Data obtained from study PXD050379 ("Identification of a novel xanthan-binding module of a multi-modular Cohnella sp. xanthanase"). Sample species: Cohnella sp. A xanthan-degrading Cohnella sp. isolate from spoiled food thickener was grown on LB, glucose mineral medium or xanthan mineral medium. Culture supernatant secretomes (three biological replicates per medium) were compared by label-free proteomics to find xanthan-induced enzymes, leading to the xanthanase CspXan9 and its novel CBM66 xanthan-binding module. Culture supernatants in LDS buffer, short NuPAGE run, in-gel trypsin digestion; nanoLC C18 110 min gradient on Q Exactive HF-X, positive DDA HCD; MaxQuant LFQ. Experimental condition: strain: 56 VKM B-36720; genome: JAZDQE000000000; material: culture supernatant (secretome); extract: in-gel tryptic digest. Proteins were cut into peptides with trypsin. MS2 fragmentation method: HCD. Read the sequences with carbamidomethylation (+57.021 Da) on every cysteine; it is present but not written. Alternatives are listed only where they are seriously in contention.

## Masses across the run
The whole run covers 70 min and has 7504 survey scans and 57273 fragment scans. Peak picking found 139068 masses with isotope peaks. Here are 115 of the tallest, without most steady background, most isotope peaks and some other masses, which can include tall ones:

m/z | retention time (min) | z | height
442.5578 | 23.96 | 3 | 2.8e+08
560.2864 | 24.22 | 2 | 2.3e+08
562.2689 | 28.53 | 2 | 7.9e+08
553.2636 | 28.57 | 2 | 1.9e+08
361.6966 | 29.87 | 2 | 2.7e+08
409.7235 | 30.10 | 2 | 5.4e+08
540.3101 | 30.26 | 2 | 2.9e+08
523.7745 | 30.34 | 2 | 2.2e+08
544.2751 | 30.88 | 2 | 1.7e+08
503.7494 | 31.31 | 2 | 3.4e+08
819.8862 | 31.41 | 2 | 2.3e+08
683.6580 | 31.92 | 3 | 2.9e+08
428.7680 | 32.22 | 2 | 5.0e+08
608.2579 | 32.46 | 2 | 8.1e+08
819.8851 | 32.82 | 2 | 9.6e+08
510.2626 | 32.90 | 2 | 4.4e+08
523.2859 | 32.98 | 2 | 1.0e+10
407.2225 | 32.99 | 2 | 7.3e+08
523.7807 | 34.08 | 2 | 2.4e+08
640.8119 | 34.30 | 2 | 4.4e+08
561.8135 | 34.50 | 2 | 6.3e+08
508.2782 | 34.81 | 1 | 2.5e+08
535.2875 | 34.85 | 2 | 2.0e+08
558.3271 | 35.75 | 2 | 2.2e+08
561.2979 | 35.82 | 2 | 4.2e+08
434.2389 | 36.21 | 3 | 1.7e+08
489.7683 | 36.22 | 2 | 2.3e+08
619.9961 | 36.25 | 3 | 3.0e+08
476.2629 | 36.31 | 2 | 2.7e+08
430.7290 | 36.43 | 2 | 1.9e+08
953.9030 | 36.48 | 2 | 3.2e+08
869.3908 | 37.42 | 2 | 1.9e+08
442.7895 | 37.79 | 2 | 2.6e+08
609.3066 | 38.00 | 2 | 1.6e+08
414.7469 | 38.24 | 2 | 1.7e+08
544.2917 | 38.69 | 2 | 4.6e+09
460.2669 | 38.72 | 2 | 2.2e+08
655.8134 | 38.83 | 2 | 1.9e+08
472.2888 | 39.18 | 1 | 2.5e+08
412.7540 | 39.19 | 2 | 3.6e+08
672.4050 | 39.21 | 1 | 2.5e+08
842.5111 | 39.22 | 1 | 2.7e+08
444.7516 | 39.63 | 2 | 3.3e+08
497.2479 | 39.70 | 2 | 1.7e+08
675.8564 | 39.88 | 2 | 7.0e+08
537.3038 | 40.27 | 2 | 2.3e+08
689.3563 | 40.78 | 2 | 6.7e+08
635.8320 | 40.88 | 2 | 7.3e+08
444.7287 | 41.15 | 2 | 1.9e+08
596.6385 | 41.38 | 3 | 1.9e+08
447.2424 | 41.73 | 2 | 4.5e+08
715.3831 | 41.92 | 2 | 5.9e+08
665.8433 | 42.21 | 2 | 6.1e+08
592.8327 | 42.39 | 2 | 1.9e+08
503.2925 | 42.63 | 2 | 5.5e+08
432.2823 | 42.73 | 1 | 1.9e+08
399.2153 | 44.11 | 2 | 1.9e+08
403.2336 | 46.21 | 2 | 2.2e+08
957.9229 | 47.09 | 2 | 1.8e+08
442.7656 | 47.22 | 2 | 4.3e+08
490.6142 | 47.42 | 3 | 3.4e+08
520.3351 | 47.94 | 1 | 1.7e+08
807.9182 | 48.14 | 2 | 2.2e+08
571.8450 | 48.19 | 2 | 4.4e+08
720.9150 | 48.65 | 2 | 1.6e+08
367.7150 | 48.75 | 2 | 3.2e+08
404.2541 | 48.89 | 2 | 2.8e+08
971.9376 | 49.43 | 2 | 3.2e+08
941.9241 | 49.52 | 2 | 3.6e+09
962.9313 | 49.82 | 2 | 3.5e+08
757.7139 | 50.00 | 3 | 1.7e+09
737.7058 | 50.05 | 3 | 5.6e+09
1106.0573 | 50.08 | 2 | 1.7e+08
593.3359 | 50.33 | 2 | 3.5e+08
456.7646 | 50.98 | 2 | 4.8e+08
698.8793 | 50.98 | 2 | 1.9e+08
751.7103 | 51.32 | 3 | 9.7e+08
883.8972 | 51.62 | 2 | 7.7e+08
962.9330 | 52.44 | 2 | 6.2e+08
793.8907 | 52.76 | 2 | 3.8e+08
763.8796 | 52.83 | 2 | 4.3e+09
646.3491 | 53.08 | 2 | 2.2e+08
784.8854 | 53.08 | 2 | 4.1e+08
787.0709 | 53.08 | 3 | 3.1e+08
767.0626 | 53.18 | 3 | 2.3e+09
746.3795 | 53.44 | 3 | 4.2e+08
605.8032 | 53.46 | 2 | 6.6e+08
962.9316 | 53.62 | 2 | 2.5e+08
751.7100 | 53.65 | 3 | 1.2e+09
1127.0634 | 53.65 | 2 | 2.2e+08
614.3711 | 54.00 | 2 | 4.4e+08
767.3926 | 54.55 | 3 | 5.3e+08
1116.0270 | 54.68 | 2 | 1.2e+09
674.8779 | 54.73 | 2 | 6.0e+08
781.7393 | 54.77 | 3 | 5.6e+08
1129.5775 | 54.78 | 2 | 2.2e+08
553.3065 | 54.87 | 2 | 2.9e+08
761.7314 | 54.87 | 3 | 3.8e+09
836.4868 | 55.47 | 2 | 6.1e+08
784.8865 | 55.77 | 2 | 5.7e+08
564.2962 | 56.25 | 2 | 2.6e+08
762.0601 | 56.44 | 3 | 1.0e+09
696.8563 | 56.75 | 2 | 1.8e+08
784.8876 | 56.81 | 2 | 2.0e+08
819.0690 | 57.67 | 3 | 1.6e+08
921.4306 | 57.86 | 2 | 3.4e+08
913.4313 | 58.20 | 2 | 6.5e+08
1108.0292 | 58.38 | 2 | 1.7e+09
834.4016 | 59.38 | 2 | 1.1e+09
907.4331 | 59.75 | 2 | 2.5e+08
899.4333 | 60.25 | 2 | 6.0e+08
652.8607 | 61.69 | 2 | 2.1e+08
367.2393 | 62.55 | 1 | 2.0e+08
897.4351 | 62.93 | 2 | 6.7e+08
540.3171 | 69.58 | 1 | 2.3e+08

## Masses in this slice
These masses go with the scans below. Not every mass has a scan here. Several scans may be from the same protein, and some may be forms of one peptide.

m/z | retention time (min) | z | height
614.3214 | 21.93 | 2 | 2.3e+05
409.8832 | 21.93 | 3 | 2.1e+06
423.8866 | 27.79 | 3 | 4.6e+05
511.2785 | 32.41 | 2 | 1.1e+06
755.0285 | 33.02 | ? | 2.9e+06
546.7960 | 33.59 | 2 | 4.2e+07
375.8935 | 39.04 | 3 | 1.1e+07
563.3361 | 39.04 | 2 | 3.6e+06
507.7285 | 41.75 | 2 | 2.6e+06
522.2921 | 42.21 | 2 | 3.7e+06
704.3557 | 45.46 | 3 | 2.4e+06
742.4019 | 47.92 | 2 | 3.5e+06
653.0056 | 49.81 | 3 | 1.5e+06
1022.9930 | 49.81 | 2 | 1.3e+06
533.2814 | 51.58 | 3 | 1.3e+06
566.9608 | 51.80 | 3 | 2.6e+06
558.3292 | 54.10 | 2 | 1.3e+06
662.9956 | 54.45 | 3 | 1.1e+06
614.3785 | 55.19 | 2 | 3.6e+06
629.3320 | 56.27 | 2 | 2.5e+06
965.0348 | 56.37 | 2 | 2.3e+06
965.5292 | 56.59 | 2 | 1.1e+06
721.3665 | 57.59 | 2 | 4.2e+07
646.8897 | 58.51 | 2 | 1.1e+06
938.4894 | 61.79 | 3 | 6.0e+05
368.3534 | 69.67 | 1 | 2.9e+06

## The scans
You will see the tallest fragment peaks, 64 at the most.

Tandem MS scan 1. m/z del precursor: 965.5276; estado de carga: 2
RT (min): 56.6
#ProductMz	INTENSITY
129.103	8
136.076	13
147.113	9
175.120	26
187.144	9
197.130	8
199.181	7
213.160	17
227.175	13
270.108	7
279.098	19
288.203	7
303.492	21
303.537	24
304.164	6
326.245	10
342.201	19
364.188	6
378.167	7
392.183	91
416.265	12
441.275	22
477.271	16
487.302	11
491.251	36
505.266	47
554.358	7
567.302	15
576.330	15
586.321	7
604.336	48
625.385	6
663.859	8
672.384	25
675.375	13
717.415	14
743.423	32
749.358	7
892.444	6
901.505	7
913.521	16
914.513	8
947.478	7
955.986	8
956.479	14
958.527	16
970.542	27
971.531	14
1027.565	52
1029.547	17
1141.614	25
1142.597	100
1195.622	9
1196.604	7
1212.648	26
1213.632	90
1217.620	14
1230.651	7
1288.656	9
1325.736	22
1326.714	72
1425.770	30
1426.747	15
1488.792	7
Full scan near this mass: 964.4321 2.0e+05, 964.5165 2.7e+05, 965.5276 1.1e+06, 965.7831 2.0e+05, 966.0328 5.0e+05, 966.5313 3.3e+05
Labelled peaks:
y13: 1142.597
b3: 392.183
y14: 1213.632
y15: 1326.714
y12: 1027.565
b5: 604.336
b4: 505.266
y8: 743.423
y16: 1425.770
y11: 970.542
y1: 175.120
y7: 672.384
internal-DIIV: 441.275
internal-DII: 342.201
b2: 279.098
internal-IV: 213.160
a4: 477.271
y10: 913.521
b15-NH3: 1426.747
b6: 717.415
internal-II: 227.175
imm. Y: 136.076
y4: 416.265
y5: 487.302
internal-IIV: 326.245
y15++: 663.859
y2: 288.203
internal-II-CO: 199.181
y14-NH3: 1196.604
b5-H2O: 586.321
a3: 364.188
Putative IDs:
1. YDIIVLAN(+0.98)GGGIAGQAGAIR [very high, 99%]

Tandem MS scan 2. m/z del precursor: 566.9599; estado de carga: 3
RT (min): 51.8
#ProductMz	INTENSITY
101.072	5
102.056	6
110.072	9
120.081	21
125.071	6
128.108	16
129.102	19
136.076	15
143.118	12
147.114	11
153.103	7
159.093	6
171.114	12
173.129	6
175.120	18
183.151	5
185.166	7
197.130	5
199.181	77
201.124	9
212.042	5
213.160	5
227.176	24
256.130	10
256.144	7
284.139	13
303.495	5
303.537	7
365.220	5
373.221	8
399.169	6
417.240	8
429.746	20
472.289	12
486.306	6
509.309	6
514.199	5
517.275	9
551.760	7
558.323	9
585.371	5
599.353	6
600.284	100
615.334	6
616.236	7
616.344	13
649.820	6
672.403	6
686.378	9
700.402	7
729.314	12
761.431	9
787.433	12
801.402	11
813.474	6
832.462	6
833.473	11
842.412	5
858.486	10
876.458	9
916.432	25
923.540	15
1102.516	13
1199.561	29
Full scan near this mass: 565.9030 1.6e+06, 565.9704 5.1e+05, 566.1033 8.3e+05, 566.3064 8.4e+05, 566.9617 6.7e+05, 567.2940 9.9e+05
Labelled peaks:
y10++: 600.284
a2: 199.181
y10: 1199.561
y8: 916.432
b2: 227.176
imm. F: 120.081
y1: 175.120
y9: 1102.516
internal-PW: 284.139
y7: 801.402
y4: 558.323
y6: 686.378
imm. H: 110.072
internal-IS: 201.124
y9++: 551.760
internal-PW-CO: 256.144
imm. W: 159.093
y11++: 649.820
internal-IS-CO: 173.129
y5: 615.334
internal-PWD: 399.169
internal-PWDD: 514.199
internal-VP: 197.130
Putative IDs:
1. LISSVPWDDAGHFVR [very high, 99%]

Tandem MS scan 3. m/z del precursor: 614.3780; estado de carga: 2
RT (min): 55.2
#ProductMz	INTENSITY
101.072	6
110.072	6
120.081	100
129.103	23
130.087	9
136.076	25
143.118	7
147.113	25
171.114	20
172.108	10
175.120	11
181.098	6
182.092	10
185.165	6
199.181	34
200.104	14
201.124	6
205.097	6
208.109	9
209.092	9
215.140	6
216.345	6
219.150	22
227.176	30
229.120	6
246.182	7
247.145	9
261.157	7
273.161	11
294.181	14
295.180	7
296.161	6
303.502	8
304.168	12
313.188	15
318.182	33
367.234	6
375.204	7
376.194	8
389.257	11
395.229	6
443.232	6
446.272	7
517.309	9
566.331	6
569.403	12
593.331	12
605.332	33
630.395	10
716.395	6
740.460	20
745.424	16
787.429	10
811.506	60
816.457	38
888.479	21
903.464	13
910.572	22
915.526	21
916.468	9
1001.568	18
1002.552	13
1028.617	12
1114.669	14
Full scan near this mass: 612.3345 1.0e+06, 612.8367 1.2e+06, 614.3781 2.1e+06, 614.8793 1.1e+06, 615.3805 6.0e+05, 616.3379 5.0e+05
Labelled peaks:
imm. F: 120.081
y8: 811.506
b3: 318.182
y1: 147.113
y1-H2O: 129.103
y9: 910.572
b2: 171.114
y11: 1114.669
internal-GFV: 304.168
y5: 569.403
y1-NH3: 130.087
internal-GFVA: 375.204
y2: 246.182
a2: 143.118
Putative IDs:
1. IGFVAGNPLIVK [very high, 99%]

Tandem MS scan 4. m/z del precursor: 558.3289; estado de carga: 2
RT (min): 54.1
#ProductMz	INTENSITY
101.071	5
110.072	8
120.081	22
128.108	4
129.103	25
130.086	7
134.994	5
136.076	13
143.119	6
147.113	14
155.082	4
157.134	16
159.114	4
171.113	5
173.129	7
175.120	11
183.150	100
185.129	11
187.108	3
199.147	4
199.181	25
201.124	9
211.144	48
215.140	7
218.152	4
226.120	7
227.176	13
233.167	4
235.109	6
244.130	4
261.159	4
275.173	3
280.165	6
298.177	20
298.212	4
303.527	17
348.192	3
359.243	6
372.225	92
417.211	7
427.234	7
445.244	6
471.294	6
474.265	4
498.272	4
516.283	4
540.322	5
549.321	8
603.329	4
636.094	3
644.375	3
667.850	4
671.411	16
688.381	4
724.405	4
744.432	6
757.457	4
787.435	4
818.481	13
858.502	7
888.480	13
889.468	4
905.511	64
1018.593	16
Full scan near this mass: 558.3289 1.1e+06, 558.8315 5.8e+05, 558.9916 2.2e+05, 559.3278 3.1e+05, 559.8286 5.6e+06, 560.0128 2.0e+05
Labelled peaks:
a2: 183.150
y4: 372.225
y9: 905.511
b2: 211.144
y1-H2O: 129.103
imm. F: 120.081
b3: 298.177
y10: 1018.593
y7: 671.411
y1: 147.113
y9-NH3: 888.480
y8: 818.481
y2-NH3: 201.124
precursor-H2O++: 549.321
internal-PGA: 226.120
y1-NH3: 130.086
b4-H2O: 427.234
b7: 744.432
internal-SF: 235.109
y5: 471.294
b4: 445.244
b3-H2O: 280.165
b5-H2O: 540.322
internal-SV-CO: 159.114
internal-FL: 261.159
internal-PG: 155.082
internal-FL-CO: 233.167
y2: 218.152
internal-SV: 187.108
y3: 275.173
internal-LSF: 348.192
Putative IDs:
1. PLSFLSVPGAK [very high, 99%]

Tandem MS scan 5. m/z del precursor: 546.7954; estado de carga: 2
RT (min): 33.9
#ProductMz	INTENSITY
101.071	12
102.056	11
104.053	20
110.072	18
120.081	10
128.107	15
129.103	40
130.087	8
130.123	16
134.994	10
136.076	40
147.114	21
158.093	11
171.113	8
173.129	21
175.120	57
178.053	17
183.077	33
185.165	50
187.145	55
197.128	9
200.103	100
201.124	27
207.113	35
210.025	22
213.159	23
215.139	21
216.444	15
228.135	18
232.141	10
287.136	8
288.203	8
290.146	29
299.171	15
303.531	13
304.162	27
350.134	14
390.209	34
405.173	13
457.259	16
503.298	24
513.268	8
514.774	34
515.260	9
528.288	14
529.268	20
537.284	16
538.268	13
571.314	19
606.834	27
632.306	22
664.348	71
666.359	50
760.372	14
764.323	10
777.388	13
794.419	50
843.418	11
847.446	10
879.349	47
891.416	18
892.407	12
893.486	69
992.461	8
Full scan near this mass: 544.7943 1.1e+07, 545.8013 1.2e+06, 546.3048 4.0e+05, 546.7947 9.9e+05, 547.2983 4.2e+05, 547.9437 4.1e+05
Labelled peaks:
b2: 200.103
y8: 893.486
y1: 175.120
y6: 666.359
y7: 794.419
imm. Y: 136.076
y4: 390.209
b2-NH3: 183.077
y5: 503.298
b3: 299.171
y7-NH3: 777.388
imm. Q: 101.071
y1-NH3: 158.093
y2: 232.141
Putative IDs:
1. AQVQYIGTGR [moderate, 65%]
2. AQVQYLGTGR [very low, 35%]
These differ only by I and L, which have the same mass.

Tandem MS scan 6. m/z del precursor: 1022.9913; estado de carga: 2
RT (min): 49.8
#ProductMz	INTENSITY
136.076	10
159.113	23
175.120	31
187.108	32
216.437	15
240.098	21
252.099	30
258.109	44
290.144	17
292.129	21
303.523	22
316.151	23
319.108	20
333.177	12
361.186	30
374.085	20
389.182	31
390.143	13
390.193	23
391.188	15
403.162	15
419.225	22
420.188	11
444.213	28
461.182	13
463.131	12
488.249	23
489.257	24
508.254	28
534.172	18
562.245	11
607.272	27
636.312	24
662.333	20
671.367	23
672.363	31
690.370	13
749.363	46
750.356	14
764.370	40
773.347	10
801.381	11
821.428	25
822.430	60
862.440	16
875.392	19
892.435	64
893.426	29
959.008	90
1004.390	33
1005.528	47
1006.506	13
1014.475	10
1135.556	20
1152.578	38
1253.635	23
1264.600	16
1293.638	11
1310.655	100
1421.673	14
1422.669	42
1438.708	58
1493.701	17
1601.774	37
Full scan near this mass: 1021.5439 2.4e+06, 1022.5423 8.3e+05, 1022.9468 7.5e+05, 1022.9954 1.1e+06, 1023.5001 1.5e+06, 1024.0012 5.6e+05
Labelled peaks:
y11: 1310.655
y7: 892.435
y12: 1438.708
y8: 1005.528
internal-EQ: 258.109
y6: 764.370
y9: 1152.578
y13: 1601.774
b2: 187.108
y1: 175.120
y3: 361.186
y4: 508.254
b4: 444.213
b5: 607.272
y5: 636.312
y10: 1253.635
a2: 159.113
b3: 316.151
internal-QY: 292.129
internal-EQ-H2O: 240.098
b10-H2O: 1135.556
b8-H2O: 875.392
y2: 290.144
b11-NH3: 1264.600
y12-NH3: 1421.673
internal-QYQ: 420.188
y13++: 801.381
y11-NH3: 1293.638
imm. Y: 136.076
precursor-NH3++: 1014.475
Putative IDs:
1. SVEQYQGTFIQQQFADR [very high, 99%]

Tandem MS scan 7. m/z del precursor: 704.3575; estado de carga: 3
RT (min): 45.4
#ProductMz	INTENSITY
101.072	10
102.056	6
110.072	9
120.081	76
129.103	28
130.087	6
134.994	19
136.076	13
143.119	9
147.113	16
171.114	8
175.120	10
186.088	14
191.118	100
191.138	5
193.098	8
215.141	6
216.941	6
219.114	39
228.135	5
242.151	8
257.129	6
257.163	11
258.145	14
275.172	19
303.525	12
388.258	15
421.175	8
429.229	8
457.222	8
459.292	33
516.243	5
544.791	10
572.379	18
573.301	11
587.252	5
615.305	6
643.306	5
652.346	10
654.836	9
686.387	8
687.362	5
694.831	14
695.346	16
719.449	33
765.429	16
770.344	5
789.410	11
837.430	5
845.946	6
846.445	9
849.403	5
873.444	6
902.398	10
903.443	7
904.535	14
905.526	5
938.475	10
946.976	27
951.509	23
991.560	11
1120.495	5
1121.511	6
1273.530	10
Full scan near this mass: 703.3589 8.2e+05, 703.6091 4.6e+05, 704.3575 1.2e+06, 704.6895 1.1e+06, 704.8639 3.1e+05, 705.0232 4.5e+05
Labelled peaks:
a2: 191.118
imm. F: 120.081
b2: 219.114
y6: 719.449
y4: 459.292
y1-H2O: 129.103
y17++: 946.976
y2: 275.172
y5: 572.379
y1: 147.113
y3: 388.258
y8: 904.535
y2-NH3: 258.145
internal-GQ: 186.088
y9: 991.560
y14++: 789.410
y2-H2O: 257.163
y10-H2O++: 544.791
imm. Q: 101.072
y15++ isotope: 846.445
internal-IQ: 242.151
b4: 421.175
y1-NH3: 130.087
y15++: 845.946
b10: 1120.495
b14++: 770.344
b5-H2O: 516.243
y15-NH3++: 837.430
Putative IDs:
1. AFSDIKDNNDSGQFIAIQK [very high, 99%]

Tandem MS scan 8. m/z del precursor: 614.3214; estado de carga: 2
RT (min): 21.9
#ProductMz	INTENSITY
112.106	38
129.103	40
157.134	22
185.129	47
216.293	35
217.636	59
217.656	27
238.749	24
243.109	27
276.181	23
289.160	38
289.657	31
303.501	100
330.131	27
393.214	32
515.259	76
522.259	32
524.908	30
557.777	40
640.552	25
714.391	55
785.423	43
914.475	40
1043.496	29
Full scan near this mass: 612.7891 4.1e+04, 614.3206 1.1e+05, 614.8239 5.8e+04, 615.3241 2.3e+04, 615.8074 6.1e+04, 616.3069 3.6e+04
Labelled peaks:
y4: 515.259
y6: 714.391
b2: 185.129
y7: 785.423
y8: 914.475
y10++: 557.777
y2: 289.160
y7++: 393.214
y9++: 522.259
y9: 1043.496
internal-AEE: 330.131
a2: 157.134
Putative IDs:
1. LAEEAAKPENR [very high, 99%]

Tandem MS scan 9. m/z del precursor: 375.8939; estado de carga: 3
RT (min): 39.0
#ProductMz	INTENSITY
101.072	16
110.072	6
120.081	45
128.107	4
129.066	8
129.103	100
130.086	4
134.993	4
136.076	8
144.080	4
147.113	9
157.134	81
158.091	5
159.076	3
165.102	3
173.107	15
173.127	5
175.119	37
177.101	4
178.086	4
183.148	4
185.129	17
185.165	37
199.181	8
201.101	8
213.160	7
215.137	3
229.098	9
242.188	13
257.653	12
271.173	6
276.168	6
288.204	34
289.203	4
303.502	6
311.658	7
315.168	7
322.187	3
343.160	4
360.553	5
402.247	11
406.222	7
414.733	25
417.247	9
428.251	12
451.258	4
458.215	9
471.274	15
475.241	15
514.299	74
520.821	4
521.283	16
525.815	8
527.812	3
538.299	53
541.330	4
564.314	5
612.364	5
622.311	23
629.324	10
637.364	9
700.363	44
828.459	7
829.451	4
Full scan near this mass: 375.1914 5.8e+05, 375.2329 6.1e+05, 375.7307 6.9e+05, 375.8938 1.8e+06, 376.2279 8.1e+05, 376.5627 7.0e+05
Labelled peaks:
a2: 157.134
y4: 514.299
y6: 700.363
y1: 175.119
y2: 288.204
y7++: 414.733
b2: 185.129
y8++: 471.274
internal-LK: 242.188
y4++: 257.653
internal-LKAD: 428.251
y5: 629.324
y3: 417.247
y5++: 315.168
y7: 828.459
y7-NH3++: 406.222
y2-NH3: 271.173
y1-NH3: 158.091
y9++: 527.812
Putative IDs:
1. ALLKADPELR [very high, 99%]

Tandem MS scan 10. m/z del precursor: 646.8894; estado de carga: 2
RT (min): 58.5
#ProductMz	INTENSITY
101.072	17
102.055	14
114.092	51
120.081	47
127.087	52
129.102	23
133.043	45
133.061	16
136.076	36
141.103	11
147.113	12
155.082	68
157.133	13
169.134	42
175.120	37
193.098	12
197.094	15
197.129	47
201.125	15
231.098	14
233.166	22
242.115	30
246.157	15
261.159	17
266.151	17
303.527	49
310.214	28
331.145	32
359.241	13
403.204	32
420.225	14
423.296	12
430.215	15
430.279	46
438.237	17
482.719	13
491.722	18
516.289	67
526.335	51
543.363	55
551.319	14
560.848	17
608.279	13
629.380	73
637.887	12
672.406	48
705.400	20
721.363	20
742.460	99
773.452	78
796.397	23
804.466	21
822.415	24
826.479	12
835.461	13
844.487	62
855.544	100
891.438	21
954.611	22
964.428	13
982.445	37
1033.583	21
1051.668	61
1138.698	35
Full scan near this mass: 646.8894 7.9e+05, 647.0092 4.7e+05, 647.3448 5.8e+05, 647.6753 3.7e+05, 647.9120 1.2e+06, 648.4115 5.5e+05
Labelled peaks: nothing assigned
Putative IDs: no confident match

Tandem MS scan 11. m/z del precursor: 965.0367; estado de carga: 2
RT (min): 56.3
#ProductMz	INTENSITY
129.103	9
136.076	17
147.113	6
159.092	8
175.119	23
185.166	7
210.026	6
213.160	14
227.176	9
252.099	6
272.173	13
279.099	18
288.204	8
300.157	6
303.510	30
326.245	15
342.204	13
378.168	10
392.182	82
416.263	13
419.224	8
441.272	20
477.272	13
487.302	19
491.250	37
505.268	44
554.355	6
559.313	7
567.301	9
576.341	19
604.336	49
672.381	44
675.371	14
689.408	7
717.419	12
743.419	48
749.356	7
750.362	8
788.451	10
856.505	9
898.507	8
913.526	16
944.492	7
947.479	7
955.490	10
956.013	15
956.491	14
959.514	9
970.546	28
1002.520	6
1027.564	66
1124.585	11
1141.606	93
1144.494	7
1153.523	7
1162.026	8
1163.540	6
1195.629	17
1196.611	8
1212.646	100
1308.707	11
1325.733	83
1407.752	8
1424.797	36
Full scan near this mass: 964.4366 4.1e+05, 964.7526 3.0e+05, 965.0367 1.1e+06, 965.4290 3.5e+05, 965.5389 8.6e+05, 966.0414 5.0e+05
Relative to scan 1, this peptide measures about 0.98 Da lighter. Recurring here: scan 1's y2, y4, y5, y7, y8, y10, y11 and y12. Shifted by that mass: scan 1's y13 to 1141.606, y14 to 1212.646, y15 to 1325.733, y16 to 1424.797.
Labelled peaks:
y14: 1212.646
y13: 1141.606
y15: 1325.733
b3: 392.182
y12: 1027.564
b5: 604.336
y8: 743.419
y7: 672.381
b4: 505.268
y16: 1424.797
y11: 970.546
y1: 175.119
internal-DIIV: 441.272
y5: 487.302
a5: 576.341
b2: 279.099
imm. Y: 136.076
y14-NH3: 1195.629
y10: 913.526
internal-IIV: 326.245
internal-IV: 213.160
internal-DII: 342.204
a4: 477.272
y4: 416.263
b6: 717.419
y13-NH3: 1124.585
y15-NH3: 1308.707
b7: 788.451
internal-II: 227.176
b9: 959.514
y9: 856.505
y2: 288.204
internal-IV-CO: 185.166
Putative IDs:
1. YDIIVLANGGGIAGQAGAIR [very high, 99%]

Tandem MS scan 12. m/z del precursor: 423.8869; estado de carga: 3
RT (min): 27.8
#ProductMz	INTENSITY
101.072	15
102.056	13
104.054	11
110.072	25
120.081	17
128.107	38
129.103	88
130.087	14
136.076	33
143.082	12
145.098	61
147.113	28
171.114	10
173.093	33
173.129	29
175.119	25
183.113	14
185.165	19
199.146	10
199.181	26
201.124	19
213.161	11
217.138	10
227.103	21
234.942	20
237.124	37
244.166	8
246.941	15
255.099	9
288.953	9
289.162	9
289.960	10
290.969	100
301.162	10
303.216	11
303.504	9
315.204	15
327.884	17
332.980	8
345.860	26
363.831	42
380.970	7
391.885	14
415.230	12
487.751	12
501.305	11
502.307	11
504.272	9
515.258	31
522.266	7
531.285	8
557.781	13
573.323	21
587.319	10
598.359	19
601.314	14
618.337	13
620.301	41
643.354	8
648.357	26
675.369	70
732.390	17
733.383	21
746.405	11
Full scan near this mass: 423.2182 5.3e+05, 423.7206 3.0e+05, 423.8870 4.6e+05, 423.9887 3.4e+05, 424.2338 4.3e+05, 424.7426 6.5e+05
Labelled peaks:
a1: 128.107
y4: 515.258
y1: 175.119
imm. E: 102.056
y10++: 557.781
a2: 199.146
y2: 289.162
y5: 643.354
y9++: 522.266
Putative IDs:
1. (+42.01)-LAEEAAKPENR [low, 40%]
2. none of these [low, 60%]

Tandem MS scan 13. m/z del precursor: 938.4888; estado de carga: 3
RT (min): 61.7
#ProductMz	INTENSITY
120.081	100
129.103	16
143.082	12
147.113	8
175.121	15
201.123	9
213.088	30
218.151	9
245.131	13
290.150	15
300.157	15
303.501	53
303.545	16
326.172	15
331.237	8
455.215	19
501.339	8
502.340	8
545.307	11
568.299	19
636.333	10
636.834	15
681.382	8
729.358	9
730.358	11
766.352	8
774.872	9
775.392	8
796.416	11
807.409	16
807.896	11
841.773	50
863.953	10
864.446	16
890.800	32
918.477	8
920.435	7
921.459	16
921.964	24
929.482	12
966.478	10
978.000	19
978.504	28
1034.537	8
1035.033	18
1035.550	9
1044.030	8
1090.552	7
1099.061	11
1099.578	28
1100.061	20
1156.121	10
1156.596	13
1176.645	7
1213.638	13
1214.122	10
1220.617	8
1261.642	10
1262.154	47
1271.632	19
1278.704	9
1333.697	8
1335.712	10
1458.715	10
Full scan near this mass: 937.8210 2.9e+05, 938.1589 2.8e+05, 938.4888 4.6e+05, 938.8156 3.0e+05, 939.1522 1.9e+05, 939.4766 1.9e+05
Labelled peaks:
imm. F: 120.081
y24++ isotope: 1262.154
y19++ isotope: 978.504
y18++ isotope: 921.964
internal-PDIE: 455.215
y12: 1271.632
y19++: 978.000
internal-PDIEL: 568.299
y20++ isotope: 1035.033
y16++: 807.409
y18++: 921.459
y1-H2O: 129.103
internal-PDI: 326.172
b3: 290.150
y12++ isotope: 636.834
y11-H2O: 1156.596
b2: 143.082
y21++: 1099.061
y17++: 863.953
y24++: 1261.642
y12++: 636.333
y2-NH3: 201.123
y2: 218.151
y14++: 729.358
y3: 331.237
y5 isotope: 502.340
y20++: 1034.537
y5: 501.339
internal-PDIELI: 681.382
y1: 147.113
y21-NH3++: 1090.552
Putative IDs:
1. AAFPDIELIDLGVGEPDEKADDGIIAK at M+2 [very high, 99%]

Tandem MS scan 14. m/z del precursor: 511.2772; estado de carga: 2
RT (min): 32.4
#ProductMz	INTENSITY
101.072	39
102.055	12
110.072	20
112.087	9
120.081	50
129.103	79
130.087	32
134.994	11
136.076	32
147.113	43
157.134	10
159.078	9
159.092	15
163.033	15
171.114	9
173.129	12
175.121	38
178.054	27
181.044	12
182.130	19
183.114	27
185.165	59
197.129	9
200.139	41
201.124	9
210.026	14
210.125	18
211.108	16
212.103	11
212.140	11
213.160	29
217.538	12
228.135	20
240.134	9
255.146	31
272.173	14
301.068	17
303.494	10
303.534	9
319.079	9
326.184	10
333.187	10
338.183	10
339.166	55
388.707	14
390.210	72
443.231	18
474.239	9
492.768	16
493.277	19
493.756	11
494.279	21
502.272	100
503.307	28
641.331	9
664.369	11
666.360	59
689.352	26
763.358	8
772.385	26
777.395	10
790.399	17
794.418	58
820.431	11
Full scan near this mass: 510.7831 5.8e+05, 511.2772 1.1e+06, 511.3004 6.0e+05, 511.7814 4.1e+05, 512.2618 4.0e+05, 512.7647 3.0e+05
Labelled peaks:
precursor-H2O++: 502.272
y4: 390.210
y6: 666.360
y7: 794.418
b3-NH3: 339.166
a2: 200.139
a1: 101.072
y1: 175.121
imm. Y: 136.076
b7-H2O: 772.385
b6: 689.352
b2: 228.135
b2-H2O: 210.125
b7: 790.399
b2-NH3: 211.108
y7-H2O++: 388.707
y7-NH3: 777.395
b3-H2O: 338.183
y3: 333.187
internal-GT: 159.078
internal-IG: 171.114
imm. R-NH3: 112.087
Putative IDs:
1. QVQYIGTGR [moderate, 65%]
2. QVQYLGTGR [very low, 35%]
These differ only by I and L, which have the same mass.

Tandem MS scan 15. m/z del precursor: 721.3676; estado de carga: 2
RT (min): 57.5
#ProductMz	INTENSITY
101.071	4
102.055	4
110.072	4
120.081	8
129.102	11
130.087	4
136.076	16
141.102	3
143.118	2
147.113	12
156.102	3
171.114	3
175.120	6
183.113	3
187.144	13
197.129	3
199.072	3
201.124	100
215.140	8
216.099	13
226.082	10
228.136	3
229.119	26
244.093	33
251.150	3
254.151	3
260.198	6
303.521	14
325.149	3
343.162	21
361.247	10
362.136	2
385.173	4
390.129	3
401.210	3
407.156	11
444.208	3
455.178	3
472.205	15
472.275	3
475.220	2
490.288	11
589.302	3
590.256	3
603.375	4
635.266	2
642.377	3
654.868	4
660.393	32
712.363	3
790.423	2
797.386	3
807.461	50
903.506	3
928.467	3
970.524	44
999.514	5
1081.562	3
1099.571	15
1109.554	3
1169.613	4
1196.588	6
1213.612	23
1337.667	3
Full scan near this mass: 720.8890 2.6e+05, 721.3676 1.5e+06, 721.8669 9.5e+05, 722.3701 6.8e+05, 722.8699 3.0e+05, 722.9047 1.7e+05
Labelled peaks:
a2: 201.124
y7: 807.461
y8: 970.524
internal-NE: 244.093
y6: 660.393
b2: 229.119
y10: 1213.612
b3: 343.162
imm. Y: 136.076
y9: 1099.571
b4: 472.205
internal-NE-CO: 216.099
internal-TL-CO: 187.144
y1: 147.113
y1-H2O: 129.102
internal-NEY: 407.156
y4: 490.288
y3: 361.247
internal-NE-H2O: 226.082
imm. F: 120.081
internal-TL: 215.140
y2: 260.198
y10-NH3: 1196.588
imm. E: 102.055
y1-NH3: 130.087
y5: 603.375
y9-H2O: 1081.562
internal-IN: 228.136
internal-GL: 171.114
y4-H2O: 472.275
a4: 444.208
precursor-H2O++: 712.363
b4-NH3: 455.178
y6-H2O: 642.377
internal-TL-H2O: 197.129
b3-H2O: 325.149
b5: 635.266
internal-GL-CO: 143.118
Putative IDs:
1. DINEYFGLETLK [very high, 99%]

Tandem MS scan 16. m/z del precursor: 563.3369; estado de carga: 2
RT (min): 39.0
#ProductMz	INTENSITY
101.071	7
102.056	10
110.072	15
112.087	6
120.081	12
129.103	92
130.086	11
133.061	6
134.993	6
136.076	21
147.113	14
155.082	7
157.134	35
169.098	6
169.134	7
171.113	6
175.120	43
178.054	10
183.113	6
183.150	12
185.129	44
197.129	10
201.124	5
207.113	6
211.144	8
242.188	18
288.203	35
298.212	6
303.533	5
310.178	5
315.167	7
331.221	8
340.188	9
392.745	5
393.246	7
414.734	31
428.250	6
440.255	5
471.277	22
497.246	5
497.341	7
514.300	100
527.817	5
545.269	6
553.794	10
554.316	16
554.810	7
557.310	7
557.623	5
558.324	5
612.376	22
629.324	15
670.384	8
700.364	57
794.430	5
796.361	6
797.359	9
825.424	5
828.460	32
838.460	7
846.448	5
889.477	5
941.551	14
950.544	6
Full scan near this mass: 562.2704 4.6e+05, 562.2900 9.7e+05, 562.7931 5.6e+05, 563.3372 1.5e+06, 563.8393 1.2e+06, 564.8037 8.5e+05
The same neutral mass as scan 9, in a different charge state and at about the same time. Recurring here: scan 9's y4, y5, y5++, y6, y7, y7++, y8++ and y9++.
Labelled peaks:
y4: 514.300
y6: 700.364
b2: 185.129
y1: 175.120
y2: 288.203
a2: 157.134
y7: 828.460
y7++: 414.734
y8++: 471.277
b6: 612.376
internal-LK: 242.188
y5: 629.324
y8: 941.551
imm. E: 102.056
internal-PEL: 340.188
y5++: 315.167
b8: 838.460
b5: 497.341
internal-LKAD: 428.250
imm. R-NH3: 112.087
b3: 298.212
y9++: 527.817
Putative IDs:
1. ALLKADPELR [very high, 99%]

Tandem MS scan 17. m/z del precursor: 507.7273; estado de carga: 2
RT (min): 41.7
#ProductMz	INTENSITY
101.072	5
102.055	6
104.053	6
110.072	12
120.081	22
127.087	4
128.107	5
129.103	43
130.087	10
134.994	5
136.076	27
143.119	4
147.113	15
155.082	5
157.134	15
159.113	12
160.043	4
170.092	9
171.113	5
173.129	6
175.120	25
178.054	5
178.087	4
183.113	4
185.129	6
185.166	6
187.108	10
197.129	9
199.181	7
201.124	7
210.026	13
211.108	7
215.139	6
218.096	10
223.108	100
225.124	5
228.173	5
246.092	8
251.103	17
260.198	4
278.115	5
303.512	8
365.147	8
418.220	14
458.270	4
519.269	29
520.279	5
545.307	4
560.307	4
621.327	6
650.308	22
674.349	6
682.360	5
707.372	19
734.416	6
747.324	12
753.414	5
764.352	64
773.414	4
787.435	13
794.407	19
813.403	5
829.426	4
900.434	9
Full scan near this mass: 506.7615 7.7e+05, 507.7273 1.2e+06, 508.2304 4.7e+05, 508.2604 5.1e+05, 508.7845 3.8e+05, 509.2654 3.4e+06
Labelled peaks:
a2: 223.108
y6: 764.352
y4: 519.269
imm. Y: 136.076
y1: 175.120
y5: 650.308
b2: 251.103
y3: 418.220
y6-NH3: 747.324
internal-NM-CO: 218.096
b3: 365.147
internal-NM: 246.092
imm. M: 104.053
internal-YN: 278.115
Putative IDs:
1. SYNMTGWR [very high, 98%]

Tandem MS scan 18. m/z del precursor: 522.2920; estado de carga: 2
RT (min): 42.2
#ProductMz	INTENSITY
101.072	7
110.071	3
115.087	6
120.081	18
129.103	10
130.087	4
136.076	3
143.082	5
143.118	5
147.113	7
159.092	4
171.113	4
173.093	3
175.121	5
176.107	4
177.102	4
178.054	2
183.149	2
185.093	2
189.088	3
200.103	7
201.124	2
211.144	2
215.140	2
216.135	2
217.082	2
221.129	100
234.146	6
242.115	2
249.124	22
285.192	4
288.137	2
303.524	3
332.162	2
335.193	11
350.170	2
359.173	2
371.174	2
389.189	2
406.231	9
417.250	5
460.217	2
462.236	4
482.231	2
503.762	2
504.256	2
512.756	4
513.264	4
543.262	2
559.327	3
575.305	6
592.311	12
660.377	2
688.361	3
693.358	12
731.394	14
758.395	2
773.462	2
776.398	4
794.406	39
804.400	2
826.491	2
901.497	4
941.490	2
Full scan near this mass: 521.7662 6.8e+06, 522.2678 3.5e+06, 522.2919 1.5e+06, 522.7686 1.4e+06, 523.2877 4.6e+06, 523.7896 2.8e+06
Labelled peaks: nothing assigned
Putative IDs: unassigned

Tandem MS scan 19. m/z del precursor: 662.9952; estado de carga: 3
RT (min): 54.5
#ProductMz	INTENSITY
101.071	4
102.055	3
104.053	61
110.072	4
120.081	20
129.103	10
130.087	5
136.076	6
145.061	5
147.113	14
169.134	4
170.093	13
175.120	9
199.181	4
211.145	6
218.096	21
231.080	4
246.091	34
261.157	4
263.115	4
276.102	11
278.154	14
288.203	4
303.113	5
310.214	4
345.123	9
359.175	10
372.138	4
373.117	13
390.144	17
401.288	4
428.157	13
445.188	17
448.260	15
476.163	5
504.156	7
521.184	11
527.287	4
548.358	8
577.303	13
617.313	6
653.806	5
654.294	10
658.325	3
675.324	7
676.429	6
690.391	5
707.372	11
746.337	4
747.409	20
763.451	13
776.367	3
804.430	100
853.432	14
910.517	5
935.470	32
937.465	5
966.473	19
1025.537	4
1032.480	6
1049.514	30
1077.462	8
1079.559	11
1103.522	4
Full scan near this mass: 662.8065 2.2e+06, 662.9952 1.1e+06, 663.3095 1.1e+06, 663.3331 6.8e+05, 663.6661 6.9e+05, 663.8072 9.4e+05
Labelled peaks:
imm. F: 120.081
y6: 763.451
y1: 175.120
b10: 1077.462
y4: 548.358
b6: 675.324
y7: 910.517
y3: 401.288
y8: 1025.537
y2: 288.203
imm. Q: 101.071
imm. E: 102.055
b7: 776.367
Putative IDs:
1. GGQRFETGEDFSQFLIR [high, 90%]

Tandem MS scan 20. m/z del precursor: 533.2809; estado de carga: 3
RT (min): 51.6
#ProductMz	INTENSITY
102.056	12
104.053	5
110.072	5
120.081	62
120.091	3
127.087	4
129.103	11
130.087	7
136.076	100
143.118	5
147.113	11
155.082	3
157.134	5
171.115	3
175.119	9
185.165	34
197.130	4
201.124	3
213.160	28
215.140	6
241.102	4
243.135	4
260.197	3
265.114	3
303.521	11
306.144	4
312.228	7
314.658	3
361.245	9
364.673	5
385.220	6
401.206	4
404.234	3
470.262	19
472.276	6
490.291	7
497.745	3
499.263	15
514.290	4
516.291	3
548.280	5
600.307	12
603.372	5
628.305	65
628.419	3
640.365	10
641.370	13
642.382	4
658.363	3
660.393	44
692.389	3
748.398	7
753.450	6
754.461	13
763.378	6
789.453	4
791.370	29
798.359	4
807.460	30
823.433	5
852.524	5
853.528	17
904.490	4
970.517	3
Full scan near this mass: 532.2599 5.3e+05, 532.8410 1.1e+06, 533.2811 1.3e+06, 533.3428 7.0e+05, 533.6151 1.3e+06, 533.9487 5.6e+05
Against scan 15, the neutral mass is about 156.10 Da heavier. The peaks in common include that scan's y1, y2, y3, y4, y5, y6, y7 and y8. Shifted by that mass: that scan's b2 to 385.220 (b3 here), b3 to 499.263 (b4 here), b4 to 628.305 (b5 here), b5 to 791.370 (b6 here).
Labelled peaks:
imm. Y: 136.076
b5: 628.305
imm. F: 120.081
y6: 660.393
y7: 807.460
b6: 791.370
b4: 499.263
imm. E: 102.056
a5: 600.307
y1-H2O: 129.103
y1: 147.113
y3: 361.245
y4: 490.291
y1-NH3: 130.087
a6: 763.378
internal-TL: 215.140
y4-H2O: 472.276
b3: 385.220
internal-GL-CO: 143.118
y5: 603.372
b5-NH3++: 306.144
internal-LE: 243.135
y6-H2O: 642.382
internal-GLET: 401.206
internal-TL-H2O: 197.130
y7-H2O: 789.453
internal-GL: 171.115
y2: 260.197
y8: 970.517
y7++: 404.234
b5++: 314.658
Putative IDs:
1. RDINEYFGLETLK [very high, 99%]

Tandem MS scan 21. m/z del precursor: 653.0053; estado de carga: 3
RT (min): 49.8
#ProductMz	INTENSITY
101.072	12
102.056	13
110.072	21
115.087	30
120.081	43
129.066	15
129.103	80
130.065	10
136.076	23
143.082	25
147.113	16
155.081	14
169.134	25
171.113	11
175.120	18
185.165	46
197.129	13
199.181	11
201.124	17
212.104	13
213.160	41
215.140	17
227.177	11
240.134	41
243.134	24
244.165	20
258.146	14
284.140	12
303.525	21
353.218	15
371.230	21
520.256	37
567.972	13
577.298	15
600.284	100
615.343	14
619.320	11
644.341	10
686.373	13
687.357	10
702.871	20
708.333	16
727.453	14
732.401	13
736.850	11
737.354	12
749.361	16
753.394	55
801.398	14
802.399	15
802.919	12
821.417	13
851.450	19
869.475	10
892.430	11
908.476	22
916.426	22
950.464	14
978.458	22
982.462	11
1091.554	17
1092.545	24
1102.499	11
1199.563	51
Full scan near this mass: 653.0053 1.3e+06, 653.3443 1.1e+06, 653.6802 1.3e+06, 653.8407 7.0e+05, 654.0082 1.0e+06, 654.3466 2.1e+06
Labelled peaks:
y10++: 600.284
y10: 1199.563
imm. F: 120.081
b2-H2O: 240.134
y8: 916.426
b3: 371.230
imm. H: 110.072
y1: 175.120
b3-H2O: 353.218
y7 isotope: 802.399
y5: 615.343
b2: 258.146
y7: 801.398
y6: 686.373
a1: 102.056
y13++ isotope: 737.354
y9: 1102.499
y13++: 736.850
Putative IDs:
1. EKLISSVPWDDAGHFVR at M+1 [very high, 99%]

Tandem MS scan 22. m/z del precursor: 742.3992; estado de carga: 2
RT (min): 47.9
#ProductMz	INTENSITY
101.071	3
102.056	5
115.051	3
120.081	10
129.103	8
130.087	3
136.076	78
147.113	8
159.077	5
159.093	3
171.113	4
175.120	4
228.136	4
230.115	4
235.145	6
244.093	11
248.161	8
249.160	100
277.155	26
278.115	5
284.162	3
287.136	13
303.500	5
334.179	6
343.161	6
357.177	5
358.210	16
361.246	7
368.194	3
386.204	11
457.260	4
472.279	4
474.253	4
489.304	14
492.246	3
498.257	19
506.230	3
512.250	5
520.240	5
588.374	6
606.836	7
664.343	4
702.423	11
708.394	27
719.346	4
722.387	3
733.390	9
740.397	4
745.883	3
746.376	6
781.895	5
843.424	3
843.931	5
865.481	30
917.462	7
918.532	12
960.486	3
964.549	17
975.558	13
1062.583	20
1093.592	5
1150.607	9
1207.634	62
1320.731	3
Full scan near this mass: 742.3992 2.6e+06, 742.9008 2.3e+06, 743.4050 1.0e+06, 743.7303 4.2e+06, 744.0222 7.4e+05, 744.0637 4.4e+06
Labelled peaks:
a2: 249.160
imm. Y: 136.076
y11: 1207.634
y7: 865.481
b2: 277.155
y8: 964.549
y4: 489.304
internal-GGE: 244.093
y6: 702.423
precursor-H2O++: 733.390
y10: 1150.607
y1: 147.113
y2: 248.161
y1-H2O: 129.103
y3: 361.246
y5: 588.374
internal-GGEV: 343.161
b3: 334.179
internal-LGGE: 357.177
y9: 1093.592
imm. E: 102.056
b5: 520.240
internal-YN: 278.115
internal-VQ: 228.136
internal-LG: 171.113
y4-NH3: 472.279
internal-GG: 115.051
y1-NH3: 130.087
y12: 1320.731
imm. Q: 101.071
a5: 492.246
Putative IDs:
1. YLGGEVYNVQLTK [very high, 99%]

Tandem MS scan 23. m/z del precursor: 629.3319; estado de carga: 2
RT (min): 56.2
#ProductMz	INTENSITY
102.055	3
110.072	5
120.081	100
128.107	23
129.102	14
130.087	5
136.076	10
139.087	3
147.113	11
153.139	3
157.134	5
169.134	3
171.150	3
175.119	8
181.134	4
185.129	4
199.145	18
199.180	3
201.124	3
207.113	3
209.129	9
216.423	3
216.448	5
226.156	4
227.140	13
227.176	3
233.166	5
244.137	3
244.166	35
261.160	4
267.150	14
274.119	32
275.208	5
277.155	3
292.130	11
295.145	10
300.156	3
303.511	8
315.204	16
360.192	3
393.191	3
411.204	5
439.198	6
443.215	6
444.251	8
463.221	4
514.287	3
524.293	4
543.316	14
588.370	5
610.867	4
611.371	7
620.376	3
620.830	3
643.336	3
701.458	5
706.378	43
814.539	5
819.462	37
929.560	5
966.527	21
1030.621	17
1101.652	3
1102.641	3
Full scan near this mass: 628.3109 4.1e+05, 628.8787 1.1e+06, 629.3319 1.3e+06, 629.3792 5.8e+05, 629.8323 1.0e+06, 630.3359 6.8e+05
Labelled peaks:
imm. F: 120.081
y6: 706.378
y7: 819.462
y2: 244.166
b3-H2O: 274.119
y8: 966.527
y3: 315.204
y1-H2O: 129.102
y5: 543.316
internal-FF-CO: 267.150
y2-NH3: 227.140
b3: 292.130
y1: 147.113
imm. Y: 136.076
internal-FF: 295.145
b4: 439.198
y1-NH3: 130.087
internal-FL-CO: 233.166
a4: 411.204
y2-H2O: 226.156
internal-YVEA: 463.221
internal-FL: 261.160
imm. E: 102.055
internal-VEA: 300.156
internal-LY: 277.155
Putative IDs:
1. GSFFLYVEAPK [very high, 99%]

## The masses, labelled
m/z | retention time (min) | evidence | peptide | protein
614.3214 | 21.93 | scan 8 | LAEEAAKPENR | Aminotransferase (A0ABT6TII2)
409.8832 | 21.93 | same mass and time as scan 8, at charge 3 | LAEEAAKPENR | Aminotransferase (A0ABT6TII2)
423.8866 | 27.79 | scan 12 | (+42.01)-LAEEAAKPENR (only a guess) | Aminotransferase (A0ABT6TII2), if the peptide is right
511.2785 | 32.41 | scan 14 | QVQYIGTGR (I or L uncertain) | rpsI
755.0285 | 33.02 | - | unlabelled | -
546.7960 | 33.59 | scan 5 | AQVQYIGTGR (I or L uncertain) | rpsI
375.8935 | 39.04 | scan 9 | ALLKADPELR | rpsI
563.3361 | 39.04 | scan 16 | ALLKADPELR | rpsI
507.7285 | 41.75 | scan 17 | SYNMTGWR | Aminotransferase (A0ABT6TII2)
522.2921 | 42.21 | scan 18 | unlabelled | -
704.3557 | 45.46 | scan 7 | AFSDIKDNNDSGQFIAIQK | Aminotransferase (A0ABT6TII2)
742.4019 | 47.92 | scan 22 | YLGGEVYNVQLTK | a variant or close relative of Aminotransferase (A0ABT6TII2)
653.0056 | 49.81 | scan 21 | EKLISSVPWDDAGHFVR at M+1 | Aminotransferase (A0ABT6TII2)
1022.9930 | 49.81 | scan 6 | SVEQYQGTFIQQQFADR | Aminotransferase (A0ABT6TII2)
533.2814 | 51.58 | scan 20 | RDINEYFGLETLK | rpsI
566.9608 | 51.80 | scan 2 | LISSVPWDDAGHFVR | Aminotransferase (A0ABT6TII2)
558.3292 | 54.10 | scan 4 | PLSFLSVPGAK | Aminotransferase (A0ABT6TII2)
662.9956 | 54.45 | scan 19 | GGQRFETGEDFSQFLIR | Aminotransferase (A0ABT6TII2)
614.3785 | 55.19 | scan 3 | IGFVAGNPLIVK | Aminotransferase (A0ABT6TII2)
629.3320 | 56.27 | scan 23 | GSFFLYVEAPK | Aminotransferase (A0ABT6TII2)
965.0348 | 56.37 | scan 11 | YDIIVLANGGGIAGQAGAIR | rpsI
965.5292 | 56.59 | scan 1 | YDIIVLAN(+0.98)GGGIAGQAGAIR | rpsI
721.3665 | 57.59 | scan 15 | DINEYFGLETLK | rpsI
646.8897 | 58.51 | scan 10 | unlabelled | -
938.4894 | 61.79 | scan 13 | AAFPDIELIDLGVGEPDEKADDGIIAK at M+2 | Aminotransferase (A0ABT6TII2)
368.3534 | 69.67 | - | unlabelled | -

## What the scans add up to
- Scans 1, 5, 9, 11, 14, 15, 16 and 20: 6 peptides of Small ribosomal subunit protein uS9 (rpsI, A0ABT6TC78, Cohnella hashimotonis). These scans cover residues 2-11, 33-45, 61-80 and 86-95 of its 130 residues.
- Scans 2, 3, 4, 6, 7, 8, 13, 17, 19, 21, 22 and 23: 12 peptides of Aminotransferase (KB449_16280, A0ABT6TII2, Cohnella hashimotonis) or of its close relatives. Scan 12 may belong here too.